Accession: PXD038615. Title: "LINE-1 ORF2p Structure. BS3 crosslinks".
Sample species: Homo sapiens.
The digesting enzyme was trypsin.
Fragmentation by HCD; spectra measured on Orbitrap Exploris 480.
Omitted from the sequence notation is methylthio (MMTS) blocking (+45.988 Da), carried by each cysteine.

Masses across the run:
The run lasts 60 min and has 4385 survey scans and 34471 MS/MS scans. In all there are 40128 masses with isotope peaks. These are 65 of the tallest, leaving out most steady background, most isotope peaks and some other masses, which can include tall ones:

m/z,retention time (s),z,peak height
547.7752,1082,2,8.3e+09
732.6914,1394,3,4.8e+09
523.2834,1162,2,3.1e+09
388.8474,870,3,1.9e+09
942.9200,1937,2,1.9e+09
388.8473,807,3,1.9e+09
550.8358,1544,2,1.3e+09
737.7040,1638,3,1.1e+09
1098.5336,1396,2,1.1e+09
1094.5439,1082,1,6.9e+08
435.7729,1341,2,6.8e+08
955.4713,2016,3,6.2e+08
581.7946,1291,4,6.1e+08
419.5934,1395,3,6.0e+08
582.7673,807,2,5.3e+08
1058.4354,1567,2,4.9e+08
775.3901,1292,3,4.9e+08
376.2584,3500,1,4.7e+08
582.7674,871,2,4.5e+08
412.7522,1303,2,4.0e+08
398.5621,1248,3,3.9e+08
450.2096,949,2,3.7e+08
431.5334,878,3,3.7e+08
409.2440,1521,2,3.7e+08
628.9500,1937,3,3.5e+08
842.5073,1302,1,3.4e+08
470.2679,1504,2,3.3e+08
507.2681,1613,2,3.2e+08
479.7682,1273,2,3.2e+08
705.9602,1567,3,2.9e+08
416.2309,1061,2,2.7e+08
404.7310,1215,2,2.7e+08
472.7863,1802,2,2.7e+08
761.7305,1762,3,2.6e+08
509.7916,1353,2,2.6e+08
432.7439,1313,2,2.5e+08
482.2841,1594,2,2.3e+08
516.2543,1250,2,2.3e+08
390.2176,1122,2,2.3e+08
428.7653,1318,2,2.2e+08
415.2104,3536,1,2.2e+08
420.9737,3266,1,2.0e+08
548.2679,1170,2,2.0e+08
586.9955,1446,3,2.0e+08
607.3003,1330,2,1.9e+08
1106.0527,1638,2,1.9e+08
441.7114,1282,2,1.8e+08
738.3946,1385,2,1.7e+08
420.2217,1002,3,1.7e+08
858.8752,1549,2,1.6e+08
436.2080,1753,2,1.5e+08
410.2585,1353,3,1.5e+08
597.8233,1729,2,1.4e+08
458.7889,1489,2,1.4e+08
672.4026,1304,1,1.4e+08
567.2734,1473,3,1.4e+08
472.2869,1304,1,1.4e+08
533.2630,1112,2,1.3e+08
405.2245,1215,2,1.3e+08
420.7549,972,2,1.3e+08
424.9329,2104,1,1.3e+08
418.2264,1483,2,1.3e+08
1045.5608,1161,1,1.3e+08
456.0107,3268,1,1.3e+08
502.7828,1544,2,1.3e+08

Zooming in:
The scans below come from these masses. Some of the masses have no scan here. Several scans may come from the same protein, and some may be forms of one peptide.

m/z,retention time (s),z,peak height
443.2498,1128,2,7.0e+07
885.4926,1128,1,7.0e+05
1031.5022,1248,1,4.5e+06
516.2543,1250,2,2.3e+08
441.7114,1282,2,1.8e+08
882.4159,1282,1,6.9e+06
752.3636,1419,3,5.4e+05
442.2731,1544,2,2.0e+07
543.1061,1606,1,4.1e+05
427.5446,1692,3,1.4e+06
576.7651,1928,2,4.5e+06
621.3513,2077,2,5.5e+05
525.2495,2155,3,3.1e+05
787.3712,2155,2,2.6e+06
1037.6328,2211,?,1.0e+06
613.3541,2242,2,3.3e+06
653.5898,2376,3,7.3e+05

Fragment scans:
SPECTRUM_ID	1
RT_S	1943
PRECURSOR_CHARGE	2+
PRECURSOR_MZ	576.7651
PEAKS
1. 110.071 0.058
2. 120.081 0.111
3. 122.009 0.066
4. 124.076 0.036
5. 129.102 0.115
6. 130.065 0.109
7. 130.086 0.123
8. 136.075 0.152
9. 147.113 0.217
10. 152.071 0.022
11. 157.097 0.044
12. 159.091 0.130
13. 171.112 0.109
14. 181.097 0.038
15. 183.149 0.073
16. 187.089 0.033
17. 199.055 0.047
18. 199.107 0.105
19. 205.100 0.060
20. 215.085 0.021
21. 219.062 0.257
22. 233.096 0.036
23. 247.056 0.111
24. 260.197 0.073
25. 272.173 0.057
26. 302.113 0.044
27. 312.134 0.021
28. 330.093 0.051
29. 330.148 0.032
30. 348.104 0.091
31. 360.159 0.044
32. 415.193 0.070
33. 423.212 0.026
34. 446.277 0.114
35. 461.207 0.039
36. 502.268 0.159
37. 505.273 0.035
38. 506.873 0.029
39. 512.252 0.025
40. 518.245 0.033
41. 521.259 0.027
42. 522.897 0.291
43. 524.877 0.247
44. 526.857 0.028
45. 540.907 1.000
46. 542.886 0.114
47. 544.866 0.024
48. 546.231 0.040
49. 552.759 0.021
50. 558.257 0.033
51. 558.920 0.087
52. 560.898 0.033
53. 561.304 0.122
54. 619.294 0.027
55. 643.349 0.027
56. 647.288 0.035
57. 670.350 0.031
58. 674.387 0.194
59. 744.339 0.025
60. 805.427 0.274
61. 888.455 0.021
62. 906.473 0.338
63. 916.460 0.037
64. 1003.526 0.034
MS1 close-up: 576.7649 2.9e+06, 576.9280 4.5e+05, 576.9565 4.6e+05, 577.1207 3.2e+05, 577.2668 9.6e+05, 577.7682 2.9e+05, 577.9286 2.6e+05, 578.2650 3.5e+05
Suggested sequence: CPTMIDWIK (99%)
Ions assigned:
147.113 y1+
260.197 y2+
446.277 y3+
561.304 y4+
674.387 y5+
805.427 y6+
906.473 y7+
1003.526 y8+
502.268 y8++
247.056 b2+
348.104 b3+
129.102 y1-H2O+
130.086 y1-NH3+
888.455 y7-H2O+
330.093 b3-H2O+
122.009 a1+
219.062 a2+
312.134 int PTM-H2O
330.148 int PTM
360.159 int MID
461.207 int TMID
558.257 int PTMID
744.339 int PTMIDW
159.091 Imm-W

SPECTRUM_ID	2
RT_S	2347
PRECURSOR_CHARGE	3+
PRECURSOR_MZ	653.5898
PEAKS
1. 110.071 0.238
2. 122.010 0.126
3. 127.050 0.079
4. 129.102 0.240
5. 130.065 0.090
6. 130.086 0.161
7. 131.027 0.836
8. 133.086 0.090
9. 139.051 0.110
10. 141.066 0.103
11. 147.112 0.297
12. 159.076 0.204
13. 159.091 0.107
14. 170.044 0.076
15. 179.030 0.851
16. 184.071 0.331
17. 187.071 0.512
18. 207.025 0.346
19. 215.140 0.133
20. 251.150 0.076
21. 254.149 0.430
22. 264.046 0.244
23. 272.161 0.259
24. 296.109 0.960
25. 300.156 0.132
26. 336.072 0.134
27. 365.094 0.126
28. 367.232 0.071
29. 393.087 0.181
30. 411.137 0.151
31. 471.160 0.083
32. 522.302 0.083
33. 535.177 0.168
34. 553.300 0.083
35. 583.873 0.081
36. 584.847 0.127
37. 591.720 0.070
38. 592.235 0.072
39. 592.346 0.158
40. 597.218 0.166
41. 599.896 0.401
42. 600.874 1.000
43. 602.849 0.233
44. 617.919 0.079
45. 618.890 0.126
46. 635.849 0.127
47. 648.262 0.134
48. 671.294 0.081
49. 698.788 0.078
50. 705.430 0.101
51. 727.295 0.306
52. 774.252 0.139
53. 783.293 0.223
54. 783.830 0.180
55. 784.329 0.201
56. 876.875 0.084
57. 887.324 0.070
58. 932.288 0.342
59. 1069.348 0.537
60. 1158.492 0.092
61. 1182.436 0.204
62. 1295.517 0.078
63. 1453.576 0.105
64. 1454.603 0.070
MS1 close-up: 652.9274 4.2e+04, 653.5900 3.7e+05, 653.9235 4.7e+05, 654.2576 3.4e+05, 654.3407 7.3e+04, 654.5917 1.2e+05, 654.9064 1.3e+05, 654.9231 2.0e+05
Suggested sequence: no peptide assigned

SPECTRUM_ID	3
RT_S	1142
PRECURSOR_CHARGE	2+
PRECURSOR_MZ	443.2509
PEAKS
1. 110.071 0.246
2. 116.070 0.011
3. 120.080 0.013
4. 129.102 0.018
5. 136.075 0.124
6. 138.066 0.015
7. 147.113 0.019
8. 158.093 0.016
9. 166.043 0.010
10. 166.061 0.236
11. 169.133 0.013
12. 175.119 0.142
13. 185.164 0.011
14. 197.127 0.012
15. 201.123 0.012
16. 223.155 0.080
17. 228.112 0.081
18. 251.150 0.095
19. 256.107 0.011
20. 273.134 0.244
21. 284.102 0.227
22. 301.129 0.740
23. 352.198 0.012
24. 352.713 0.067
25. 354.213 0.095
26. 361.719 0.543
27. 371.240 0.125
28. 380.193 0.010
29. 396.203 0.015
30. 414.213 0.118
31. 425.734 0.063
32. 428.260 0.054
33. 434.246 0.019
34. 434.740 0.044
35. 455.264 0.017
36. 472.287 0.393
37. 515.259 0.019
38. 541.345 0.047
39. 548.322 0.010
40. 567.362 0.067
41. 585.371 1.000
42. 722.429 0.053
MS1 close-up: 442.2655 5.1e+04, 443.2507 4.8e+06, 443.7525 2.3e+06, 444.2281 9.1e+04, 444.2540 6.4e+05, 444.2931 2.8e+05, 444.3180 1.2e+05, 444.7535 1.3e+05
Suggested sequence: YHLTPVR (99%)
Ions assigned:
175.119 y1+
371.240 y3+
472.287 y4+
585.371 y5+
722.429 y6+
361.719 y6++
301.129 b2+
414.213 b3+
515.259 b4+
158.093 y1-NH3+
354.213 y3-NH3+
455.264 y4-NH3+
567.362 y5-H2O+
352.713 y6-H2O++
396.203 b3-H2O+
273.134 a2+
434.246 precursor-H2O++
434.740 precursor-NH3++
169.133 int PV-CO
197.127 int PV
223.155 int HL-CO
251.150 int HL
352.198 int HLT
110.071 Imm-H
136.075 Imm-Y

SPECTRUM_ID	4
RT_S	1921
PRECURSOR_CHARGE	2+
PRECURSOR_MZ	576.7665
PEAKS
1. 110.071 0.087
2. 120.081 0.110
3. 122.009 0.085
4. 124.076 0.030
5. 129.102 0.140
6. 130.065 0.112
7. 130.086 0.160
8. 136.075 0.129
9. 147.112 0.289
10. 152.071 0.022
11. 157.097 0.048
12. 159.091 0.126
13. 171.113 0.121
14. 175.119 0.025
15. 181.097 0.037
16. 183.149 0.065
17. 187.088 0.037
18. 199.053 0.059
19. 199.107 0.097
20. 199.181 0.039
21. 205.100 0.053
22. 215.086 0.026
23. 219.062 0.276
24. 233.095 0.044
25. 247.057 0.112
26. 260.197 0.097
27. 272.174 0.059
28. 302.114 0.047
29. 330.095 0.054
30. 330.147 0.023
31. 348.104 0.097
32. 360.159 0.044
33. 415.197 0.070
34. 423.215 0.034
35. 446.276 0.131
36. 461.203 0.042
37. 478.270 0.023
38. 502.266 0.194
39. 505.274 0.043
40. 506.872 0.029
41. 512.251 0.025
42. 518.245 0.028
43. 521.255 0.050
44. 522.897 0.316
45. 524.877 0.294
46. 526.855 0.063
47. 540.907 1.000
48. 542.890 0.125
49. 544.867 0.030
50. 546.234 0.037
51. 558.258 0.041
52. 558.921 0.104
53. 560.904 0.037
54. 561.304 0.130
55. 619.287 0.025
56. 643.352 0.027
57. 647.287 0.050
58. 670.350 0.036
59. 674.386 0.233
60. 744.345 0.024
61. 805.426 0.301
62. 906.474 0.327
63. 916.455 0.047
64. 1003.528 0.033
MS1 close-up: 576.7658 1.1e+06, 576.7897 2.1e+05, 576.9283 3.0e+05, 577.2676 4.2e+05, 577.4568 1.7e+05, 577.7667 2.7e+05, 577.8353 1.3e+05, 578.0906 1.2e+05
Same precursor as scan 1 and at about the same time. Shared peaks include that scan's y2+, y3+, y4+, y5+, y6+, y7+, y8+ and y8++.
Suggested sequence: CPTMIDWIK (99%)
Ions assigned:
147.112 y1+
260.197 y2+
446.276 y3+
561.304 y4+
674.386 y5+
805.426 y6+
906.474 y7+
1003.528 y8+
502.266 y8++
247.057 b2+
348.104 b3+
129.102 y1-H2O+
130.086 y1-NH3+
330.095 b3-H2O+
122.009 a1+
219.062 a2+
330.147 int PTM
360.159 int MID
415.197 int IDW
461.203 int TMID
546.234 int MIDW
558.258 int PTMID
159.091 Imm-W

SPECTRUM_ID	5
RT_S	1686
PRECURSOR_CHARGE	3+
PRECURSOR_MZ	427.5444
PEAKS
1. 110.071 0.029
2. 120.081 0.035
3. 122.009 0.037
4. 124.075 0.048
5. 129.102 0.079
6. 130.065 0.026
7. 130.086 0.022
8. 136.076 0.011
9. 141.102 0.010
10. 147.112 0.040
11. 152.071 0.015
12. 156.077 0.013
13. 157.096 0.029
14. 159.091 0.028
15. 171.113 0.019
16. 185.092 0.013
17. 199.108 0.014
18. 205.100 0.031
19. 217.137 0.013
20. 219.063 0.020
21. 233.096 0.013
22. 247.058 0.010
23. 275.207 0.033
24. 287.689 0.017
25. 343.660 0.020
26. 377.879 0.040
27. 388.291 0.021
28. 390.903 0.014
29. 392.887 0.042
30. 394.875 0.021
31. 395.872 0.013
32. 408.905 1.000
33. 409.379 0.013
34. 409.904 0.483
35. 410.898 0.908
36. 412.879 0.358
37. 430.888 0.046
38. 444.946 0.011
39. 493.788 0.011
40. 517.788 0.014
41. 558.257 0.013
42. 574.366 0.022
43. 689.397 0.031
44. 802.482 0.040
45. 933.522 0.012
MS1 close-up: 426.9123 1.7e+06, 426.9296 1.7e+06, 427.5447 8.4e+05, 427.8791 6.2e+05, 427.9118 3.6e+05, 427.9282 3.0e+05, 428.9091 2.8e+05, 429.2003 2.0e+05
Compared with scan 4, this peptide measures about 128.09 Da heavier. Recurring here: scan 4's b2+ and y1+. Moved by the same mass: scan 4's y2+ to 388.291 (y3+ here), y3+ to 574.366 (y4+ here), y4+ to 689.397 (y5+ here), y5+ to 802.482 (y6+ here), y6+ to 933.522 (y7+ here).
Suggested sequence: CPTMIDWIKK (90%)
Ions assigned:
147.112 y1+
275.207 y2+
388.291 y3+
574.366 y4+
287.689 y4++
689.397 y5+
802.482 y6+
933.522 y7+
517.788 y8++
377.879 y9+++
247.058 b2+
129.102 y1-H2O+
130.086 y1-NH3+
122.009 a1+
219.063 a2+
159.091 Imm-W

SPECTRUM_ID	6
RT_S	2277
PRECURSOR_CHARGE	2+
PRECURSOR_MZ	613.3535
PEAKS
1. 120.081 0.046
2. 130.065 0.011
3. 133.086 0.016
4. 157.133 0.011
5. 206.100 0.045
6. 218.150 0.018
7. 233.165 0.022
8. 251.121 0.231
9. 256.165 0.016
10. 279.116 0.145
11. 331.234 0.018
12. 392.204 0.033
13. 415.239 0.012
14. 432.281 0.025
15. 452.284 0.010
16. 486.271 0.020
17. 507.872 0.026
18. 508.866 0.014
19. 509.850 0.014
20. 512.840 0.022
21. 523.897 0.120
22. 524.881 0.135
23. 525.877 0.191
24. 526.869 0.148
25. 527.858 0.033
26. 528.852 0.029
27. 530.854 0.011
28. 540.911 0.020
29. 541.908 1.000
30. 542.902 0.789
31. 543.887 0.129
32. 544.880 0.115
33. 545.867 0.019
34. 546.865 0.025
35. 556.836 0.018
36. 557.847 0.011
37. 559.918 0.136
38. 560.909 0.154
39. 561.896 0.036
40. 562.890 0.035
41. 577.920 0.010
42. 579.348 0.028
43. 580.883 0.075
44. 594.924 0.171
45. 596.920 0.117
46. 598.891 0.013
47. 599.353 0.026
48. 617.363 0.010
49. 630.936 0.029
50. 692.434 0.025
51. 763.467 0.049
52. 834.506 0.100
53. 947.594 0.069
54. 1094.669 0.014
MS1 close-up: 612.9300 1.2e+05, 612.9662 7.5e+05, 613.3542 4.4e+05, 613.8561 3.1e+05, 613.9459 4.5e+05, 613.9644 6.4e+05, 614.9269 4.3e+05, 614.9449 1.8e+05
Suggested sequence: MFIAALFTIAK (99%)
Ions assigned:
218.150 y2+
331.234 y3+
432.281 y4+
579.348 y5+
692.434 y6+
763.467 y7+
834.506 y8+
947.594 y9+
1094.669 y10+
279.116 b2+
392.204 b3+
251.121 a2+
120.081 Imm-F

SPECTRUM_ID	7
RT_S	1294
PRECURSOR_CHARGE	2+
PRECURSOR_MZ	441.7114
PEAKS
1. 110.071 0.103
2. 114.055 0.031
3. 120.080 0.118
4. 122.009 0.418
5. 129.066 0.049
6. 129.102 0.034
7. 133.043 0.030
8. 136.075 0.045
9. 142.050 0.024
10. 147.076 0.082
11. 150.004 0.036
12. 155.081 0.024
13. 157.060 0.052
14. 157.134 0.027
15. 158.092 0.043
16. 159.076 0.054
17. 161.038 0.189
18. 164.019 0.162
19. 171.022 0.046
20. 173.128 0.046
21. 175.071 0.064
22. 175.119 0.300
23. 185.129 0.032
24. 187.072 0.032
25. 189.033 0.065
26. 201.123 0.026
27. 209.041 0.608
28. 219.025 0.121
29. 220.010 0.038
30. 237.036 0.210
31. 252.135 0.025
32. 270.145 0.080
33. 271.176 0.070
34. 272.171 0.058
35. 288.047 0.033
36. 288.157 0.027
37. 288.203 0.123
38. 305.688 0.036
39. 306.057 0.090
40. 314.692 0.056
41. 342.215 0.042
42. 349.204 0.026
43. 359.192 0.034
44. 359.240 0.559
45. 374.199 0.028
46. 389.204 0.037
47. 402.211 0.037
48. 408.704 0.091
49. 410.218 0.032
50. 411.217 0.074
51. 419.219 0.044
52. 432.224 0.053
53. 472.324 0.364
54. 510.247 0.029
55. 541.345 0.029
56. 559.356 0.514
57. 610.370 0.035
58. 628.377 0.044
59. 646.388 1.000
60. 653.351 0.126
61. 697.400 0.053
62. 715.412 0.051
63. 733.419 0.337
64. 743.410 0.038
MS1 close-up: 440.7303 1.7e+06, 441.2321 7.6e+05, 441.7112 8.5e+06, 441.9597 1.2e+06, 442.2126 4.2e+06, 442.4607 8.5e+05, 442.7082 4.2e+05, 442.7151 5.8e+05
Suggested sequence: CSSSLAIR (99%)
Ions assigned:
175.119 y1+
288.203 y2+
359.240 y3+
472.324 y4+
559.356 y5+
646.388 y6+
733.419 y7+
237.036 b2+
158.092 y1-NH3+
271.176 y2-NH3+
342.215 y3-NH3+
541.345 y5-H2O+
628.377 y6-H2O+
314.692 y6-H2O++
715.412 y7-H2O+
219.025 b2-H2O+
306.057 b3-H2O+
122.009 a1+
209.041 a2+
147.076 int SS-CO
157.060 int SS-H2O
157.134 int LA-CO
173.128 int SL-CO
175.071 int SS
185.129 int LA
201.123 int SL
270.145 int SSL-H2O
288.157 int SSL
359.192 int SSLA

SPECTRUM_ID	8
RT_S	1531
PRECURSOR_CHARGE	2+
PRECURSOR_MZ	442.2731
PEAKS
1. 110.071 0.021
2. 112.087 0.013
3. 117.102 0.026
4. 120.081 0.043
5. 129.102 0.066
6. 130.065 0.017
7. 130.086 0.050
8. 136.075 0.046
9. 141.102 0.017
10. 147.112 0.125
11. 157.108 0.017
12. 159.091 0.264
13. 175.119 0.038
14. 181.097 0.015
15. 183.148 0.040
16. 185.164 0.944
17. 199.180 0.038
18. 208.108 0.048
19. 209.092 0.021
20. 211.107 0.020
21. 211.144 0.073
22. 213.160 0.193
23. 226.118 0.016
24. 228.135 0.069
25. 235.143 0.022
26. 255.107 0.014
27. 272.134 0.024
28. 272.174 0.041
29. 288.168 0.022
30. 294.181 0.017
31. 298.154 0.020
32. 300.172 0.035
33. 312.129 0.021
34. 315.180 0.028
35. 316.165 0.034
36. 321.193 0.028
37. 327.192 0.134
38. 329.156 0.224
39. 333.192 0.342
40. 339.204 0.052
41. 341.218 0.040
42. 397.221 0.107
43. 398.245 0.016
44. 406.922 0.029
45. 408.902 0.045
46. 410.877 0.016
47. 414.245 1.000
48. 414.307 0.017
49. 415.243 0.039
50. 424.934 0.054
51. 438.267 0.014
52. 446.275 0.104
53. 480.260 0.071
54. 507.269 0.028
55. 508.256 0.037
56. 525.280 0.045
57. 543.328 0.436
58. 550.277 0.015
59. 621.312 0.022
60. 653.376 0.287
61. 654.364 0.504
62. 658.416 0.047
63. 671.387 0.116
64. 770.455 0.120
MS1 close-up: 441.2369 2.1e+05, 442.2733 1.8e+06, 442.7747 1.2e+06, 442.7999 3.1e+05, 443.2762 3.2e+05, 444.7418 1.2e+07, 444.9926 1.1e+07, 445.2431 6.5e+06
Suggested sequence: LVQPLWK (99%)
Ions assigned:
147.112 y1+
333.192 y2+
446.275 y3+
543.328 y4+
671.387 y5+
770.455 y6+
213.160 b2+
341.218 b3+
438.267 b4+
129.102 y1-H2O+
130.086 y1-NH3+
315.180 y2-H2O+
316.165 y2-NH3+
654.364 y5-NH3+
185.164 a2+
183.148 int PL-CO
211.144 int PL
226.118 int QP
228.135 int VQ
272.174 int LW-CO
300.172 int LW
339.204 int QPL
397.221 int PLW
525.280 int QPLW
159.091 Imm-W

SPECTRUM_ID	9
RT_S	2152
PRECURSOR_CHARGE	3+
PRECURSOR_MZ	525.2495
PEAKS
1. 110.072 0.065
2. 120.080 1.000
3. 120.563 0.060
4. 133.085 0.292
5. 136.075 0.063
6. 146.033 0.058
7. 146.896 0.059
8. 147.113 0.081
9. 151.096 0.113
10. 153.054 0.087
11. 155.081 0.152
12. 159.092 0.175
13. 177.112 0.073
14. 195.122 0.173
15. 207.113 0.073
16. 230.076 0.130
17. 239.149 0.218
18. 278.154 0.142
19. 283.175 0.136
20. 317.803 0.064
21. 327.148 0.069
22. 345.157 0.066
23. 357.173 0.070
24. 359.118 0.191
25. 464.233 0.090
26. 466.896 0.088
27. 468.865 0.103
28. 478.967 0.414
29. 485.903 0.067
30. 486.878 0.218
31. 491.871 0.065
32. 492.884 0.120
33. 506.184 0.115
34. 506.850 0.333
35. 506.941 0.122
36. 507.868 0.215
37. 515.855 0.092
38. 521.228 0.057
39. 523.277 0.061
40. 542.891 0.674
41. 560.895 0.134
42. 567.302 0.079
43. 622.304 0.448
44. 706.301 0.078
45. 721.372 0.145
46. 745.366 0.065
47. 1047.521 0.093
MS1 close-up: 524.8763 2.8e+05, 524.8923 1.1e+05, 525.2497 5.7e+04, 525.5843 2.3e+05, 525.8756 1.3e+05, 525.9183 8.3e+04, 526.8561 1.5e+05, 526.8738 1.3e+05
Suggested sequence: NDEFISFVGTWMK (99%)
Ions assigned:
147.113 y1+
278.154 y2+
464.233 y3+
622.304 y5+
721.372 y6+
230.076 b2+
359.118 b3+
506.184 b4+
706.301 b6+
327.148 int GTW-H2O
345.157 int GTW
120.080 Imm-F
159.092 Imm-W

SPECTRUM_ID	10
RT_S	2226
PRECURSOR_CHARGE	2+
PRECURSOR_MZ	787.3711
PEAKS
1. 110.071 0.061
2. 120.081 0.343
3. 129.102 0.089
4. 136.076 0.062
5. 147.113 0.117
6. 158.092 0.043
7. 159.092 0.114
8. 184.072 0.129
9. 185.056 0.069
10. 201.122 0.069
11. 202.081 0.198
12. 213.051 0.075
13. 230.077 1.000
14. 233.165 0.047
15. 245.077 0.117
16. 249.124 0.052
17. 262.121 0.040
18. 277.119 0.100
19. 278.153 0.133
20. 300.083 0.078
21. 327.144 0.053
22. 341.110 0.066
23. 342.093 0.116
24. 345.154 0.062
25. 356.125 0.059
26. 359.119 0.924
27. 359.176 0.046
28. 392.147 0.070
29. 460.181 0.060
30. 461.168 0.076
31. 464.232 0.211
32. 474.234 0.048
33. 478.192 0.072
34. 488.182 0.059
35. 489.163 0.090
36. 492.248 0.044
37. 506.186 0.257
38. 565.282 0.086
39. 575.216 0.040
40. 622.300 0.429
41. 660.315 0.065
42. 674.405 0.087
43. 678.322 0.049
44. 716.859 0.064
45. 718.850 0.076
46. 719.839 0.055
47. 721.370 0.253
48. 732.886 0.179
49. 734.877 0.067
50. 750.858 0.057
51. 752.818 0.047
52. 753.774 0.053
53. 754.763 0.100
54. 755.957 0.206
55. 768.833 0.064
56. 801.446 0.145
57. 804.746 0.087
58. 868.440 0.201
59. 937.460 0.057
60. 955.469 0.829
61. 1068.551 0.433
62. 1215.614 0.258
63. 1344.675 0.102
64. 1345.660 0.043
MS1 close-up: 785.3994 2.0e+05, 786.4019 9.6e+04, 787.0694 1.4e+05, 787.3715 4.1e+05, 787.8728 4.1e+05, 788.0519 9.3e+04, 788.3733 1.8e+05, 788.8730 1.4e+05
The same neutral mass as scan 9, at another charge. Shared peaks include scan 9's b2+, b3+, b4+, y1+, y2+, y3+, y5+ and y6+.
Suggested sequence: NDEFISFVGTWMK (99%)
Ions assigned:
147.113 y1+
278.153 y2+
464.232 y3+
565.282 y4+
622.300 y5+
721.370 y6+
868.440 y7+
955.469 y8+
1068.551 y9+
1215.614 y10+
1344.675 y11+
230.077 b2+
359.119 b3+
506.186 b4+
129.102 y1-H2O+
937.460 y8-H2O+
213.051 b2-NH3+
341.110 b3-H2O+
342.093 b3-NH3+
488.182 b4-H2O+
489.163 b4-NH3+
202.081 a2+
478.192 a4+
201.122 int IS
245.077 int DE
249.124 int EF-CO
277.119 int EF
327.144 int GTW-H2O
345.154 int GTW
392.147 int DEF
120.081 Imm-F
159.092 Imm-W

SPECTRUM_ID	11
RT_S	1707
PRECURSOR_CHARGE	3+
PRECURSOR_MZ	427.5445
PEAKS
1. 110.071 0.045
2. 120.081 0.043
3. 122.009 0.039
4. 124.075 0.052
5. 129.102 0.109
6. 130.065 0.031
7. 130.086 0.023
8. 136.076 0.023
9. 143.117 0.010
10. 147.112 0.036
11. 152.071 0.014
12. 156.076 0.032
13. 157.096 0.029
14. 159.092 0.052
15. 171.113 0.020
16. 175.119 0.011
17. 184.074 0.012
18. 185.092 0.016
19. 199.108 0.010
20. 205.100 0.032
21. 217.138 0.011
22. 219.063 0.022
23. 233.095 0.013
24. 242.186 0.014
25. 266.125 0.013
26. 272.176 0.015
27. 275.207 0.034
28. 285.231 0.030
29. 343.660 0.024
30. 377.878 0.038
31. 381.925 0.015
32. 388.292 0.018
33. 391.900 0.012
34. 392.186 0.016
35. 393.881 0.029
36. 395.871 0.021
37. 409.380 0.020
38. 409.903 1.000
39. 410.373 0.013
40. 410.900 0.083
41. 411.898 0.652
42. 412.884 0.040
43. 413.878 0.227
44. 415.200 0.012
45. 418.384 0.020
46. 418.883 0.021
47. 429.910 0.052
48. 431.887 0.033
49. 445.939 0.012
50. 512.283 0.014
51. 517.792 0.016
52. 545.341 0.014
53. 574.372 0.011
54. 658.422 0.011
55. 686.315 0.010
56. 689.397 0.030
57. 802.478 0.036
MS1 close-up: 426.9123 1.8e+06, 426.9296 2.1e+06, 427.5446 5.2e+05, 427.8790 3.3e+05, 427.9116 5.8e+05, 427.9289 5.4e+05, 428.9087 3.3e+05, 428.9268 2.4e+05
Same precursor as scan 5 and at about the same time. The peaks in common include scan 5's y1+, y2+, y3+, y4+, y5+, y6+, y8++ and y9+++.
Suggested sequence: CPTMIDWIKK (90%)
Ions assigned:
147.112 y1+
275.207 y2+
388.292 y3+
574.372 y4+
689.397 y5+
802.478 y6+
517.792 y8++
377.878 y9+++
129.102 y1-H2O+
130.086 y1-NH3+
122.009 a1+
219.063 a2+
159.092 Imm-W

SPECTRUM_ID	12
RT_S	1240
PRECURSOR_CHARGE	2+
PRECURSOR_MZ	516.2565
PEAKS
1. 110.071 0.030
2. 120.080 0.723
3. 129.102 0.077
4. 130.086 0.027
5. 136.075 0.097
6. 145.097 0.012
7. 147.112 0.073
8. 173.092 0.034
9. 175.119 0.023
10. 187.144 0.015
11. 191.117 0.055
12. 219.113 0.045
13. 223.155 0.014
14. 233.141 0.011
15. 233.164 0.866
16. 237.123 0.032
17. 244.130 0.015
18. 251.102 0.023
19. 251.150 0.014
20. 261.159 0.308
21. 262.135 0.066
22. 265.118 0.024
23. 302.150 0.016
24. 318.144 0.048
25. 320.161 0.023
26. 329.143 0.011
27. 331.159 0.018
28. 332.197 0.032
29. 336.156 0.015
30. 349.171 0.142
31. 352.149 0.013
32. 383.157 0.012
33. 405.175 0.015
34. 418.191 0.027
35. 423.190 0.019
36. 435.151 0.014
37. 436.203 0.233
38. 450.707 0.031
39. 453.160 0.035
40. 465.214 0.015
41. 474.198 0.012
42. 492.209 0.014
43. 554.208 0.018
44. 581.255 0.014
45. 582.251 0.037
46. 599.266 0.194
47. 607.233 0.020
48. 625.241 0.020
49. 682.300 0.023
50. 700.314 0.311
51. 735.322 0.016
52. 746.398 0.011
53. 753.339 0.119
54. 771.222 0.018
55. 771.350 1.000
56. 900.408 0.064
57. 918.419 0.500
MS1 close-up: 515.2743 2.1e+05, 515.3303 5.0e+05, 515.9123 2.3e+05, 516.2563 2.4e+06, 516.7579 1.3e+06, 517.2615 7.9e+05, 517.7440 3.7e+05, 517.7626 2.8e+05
Suggested sequence: IFATYSSDK (99%)
Ions assigned:
147.112 y1+
349.171 y3+
436.203 y4+
599.266 y5+
700.314 y6+
771.350 y7+
918.419 y8+
261.159 b2+
332.197 b3+
129.102 y1-H2O+
130.086 y1-NH3+
244.130 y2-H2O+
331.159 y3-H2O+
418.191 y4-H2O+
581.255 y5-H2O+
682.300 y6-H2O+
753.339 y7-H2O+
900.408 y8-H2O+
450.707 y8-H2O++
233.164 a2+
145.097 int AT-CO
173.092 int AT
191.117 int FA-CO
219.113 int FA
237.123 int TY-CO
251.102 int YS
265.118 int TY
302.150 int FAT-H2O
318.144 int ATY-H2O
320.161 int FAT
336.156 int ATY
352.149 int TYS
423.190 int ATYS
453.160 int YSSD
120.080 Imm-F
136.075 Imm-Y

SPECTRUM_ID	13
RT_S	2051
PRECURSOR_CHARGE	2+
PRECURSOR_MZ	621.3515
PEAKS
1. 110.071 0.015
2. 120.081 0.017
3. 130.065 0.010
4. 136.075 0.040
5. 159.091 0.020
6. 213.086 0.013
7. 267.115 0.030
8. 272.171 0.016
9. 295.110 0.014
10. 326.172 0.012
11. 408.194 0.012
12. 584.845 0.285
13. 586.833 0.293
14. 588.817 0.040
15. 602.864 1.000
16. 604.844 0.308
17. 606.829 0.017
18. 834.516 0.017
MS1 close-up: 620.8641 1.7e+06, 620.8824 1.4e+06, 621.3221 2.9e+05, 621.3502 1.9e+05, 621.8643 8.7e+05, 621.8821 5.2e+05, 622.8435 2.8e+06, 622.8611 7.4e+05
Compared with scan 6, this peptide measures about 16.00 Da heavier. Recurring here: scan 6's y8+. Moved by the same mass: that scan's b2+ to 295.110, b3+ to 408.194.
Suggested sequence: M[+15.9949]FIAALFTIAK (60%); else something else (40%)
Ions assigned:
834.516 y8+
295.110 b2+
408.194 b3+
267.115 a2+
120.081 Imm-F

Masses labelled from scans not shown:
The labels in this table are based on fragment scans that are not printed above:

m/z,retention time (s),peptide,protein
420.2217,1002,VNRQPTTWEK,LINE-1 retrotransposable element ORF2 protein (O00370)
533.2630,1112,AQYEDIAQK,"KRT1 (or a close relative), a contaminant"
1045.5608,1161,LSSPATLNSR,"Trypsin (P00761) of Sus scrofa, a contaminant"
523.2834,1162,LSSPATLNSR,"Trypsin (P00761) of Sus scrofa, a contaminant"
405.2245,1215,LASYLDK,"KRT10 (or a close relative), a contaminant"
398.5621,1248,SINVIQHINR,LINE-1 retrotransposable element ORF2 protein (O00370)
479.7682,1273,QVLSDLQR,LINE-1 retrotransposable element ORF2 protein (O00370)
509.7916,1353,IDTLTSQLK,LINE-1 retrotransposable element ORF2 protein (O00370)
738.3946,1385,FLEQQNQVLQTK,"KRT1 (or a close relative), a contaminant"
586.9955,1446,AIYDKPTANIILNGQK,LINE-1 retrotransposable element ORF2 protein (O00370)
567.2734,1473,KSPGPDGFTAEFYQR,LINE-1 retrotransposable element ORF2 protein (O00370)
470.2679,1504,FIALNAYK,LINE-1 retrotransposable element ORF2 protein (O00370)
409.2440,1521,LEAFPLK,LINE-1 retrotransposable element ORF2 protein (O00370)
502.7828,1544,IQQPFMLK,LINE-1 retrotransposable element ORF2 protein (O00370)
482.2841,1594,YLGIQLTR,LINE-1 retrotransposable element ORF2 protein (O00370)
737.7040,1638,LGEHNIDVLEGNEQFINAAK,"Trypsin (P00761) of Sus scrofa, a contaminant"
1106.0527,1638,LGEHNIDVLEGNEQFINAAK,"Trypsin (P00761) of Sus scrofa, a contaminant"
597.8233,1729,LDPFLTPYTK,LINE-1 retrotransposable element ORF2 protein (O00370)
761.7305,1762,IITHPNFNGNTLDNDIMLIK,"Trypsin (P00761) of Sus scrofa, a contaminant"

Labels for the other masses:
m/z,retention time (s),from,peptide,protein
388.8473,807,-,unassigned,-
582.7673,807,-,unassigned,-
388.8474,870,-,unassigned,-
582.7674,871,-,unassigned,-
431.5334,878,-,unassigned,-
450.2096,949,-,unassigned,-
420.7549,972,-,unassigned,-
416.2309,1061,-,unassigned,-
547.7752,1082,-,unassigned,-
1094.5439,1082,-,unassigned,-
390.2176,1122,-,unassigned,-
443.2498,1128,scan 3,YHLTPVR,LINE-1 retrotransposable element ORF2 protein (O00370)
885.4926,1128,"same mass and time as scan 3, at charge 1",YHLTPVR,LINE-1 retrotransposable element ORF2 protein (O00370)
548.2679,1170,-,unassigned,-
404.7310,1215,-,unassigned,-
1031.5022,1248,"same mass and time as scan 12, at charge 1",IFATYSSDK,LINE-1 retrotransposable element ORF2 protein (O00370)
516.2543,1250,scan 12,IFATYSSDK,LINE-1 retrotransposable element ORF2 protein (O00370)
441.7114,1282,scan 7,CSSSLAIR,LINE-1 retrotransposable element ORF2 protein (O00370)
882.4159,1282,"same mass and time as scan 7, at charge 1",CSSSLAIR,LINE-1 retrotransposable element ORF2 protein (O00370)
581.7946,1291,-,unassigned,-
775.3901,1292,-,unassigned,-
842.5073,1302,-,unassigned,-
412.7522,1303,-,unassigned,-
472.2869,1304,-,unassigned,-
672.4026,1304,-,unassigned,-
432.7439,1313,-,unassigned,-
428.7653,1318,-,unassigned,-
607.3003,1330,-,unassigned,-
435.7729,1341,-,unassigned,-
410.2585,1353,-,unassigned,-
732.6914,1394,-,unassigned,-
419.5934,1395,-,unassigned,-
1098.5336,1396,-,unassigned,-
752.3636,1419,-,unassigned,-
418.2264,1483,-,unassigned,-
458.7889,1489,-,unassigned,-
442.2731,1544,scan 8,LVQPLWK,LINE-1 retrotransposable element ORF2 protein (O00370)
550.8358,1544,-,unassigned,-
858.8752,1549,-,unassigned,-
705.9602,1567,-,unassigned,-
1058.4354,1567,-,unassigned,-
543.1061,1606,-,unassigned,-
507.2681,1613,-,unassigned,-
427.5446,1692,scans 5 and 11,CPTMIDWIKK,LINE-1 retrotransposable element ORF2 protein (O00370)
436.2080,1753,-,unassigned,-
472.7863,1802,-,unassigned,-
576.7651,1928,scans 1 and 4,CPTMIDWIK,LINE-1 retrotransposable element ORF2 protein (O00370)
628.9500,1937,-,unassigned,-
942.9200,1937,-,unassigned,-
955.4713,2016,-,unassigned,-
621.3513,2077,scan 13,M[+15.9949]FIAALFTIAK (uncertain),"LINE-1 retrotransposable element ORF2 protein (O00370), if the peptide is right"
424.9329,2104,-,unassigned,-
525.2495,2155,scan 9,NDEFISFVGTWMK,LINE-1 retrotransposable element ORF2 protein (O00370)
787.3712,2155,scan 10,NDEFISFVGTWMK,LINE-1 retrotransposable element ORF2 protein (O00370)
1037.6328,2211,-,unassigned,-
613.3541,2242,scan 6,MFIAALFTIAK,LINE-1 retrotransposable element ORF2 protein (O00370)
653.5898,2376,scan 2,unassigned,-
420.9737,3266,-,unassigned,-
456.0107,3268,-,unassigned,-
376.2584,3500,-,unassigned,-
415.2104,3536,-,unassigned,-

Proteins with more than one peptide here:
- Scans 1, 3, 4, 5, 6, 7, 8, 9, 10, 11 and 12: 8 peptides of LINE-1 retrotransposable element ORF2 protein (O00370). These scans cover residues 1039-1047, 1095-1102, 1112-1118, 1149-1155, 1196-1206, 1213-1222 and 1237-1249 of its 1275 residues. Scan 13 may belong here too.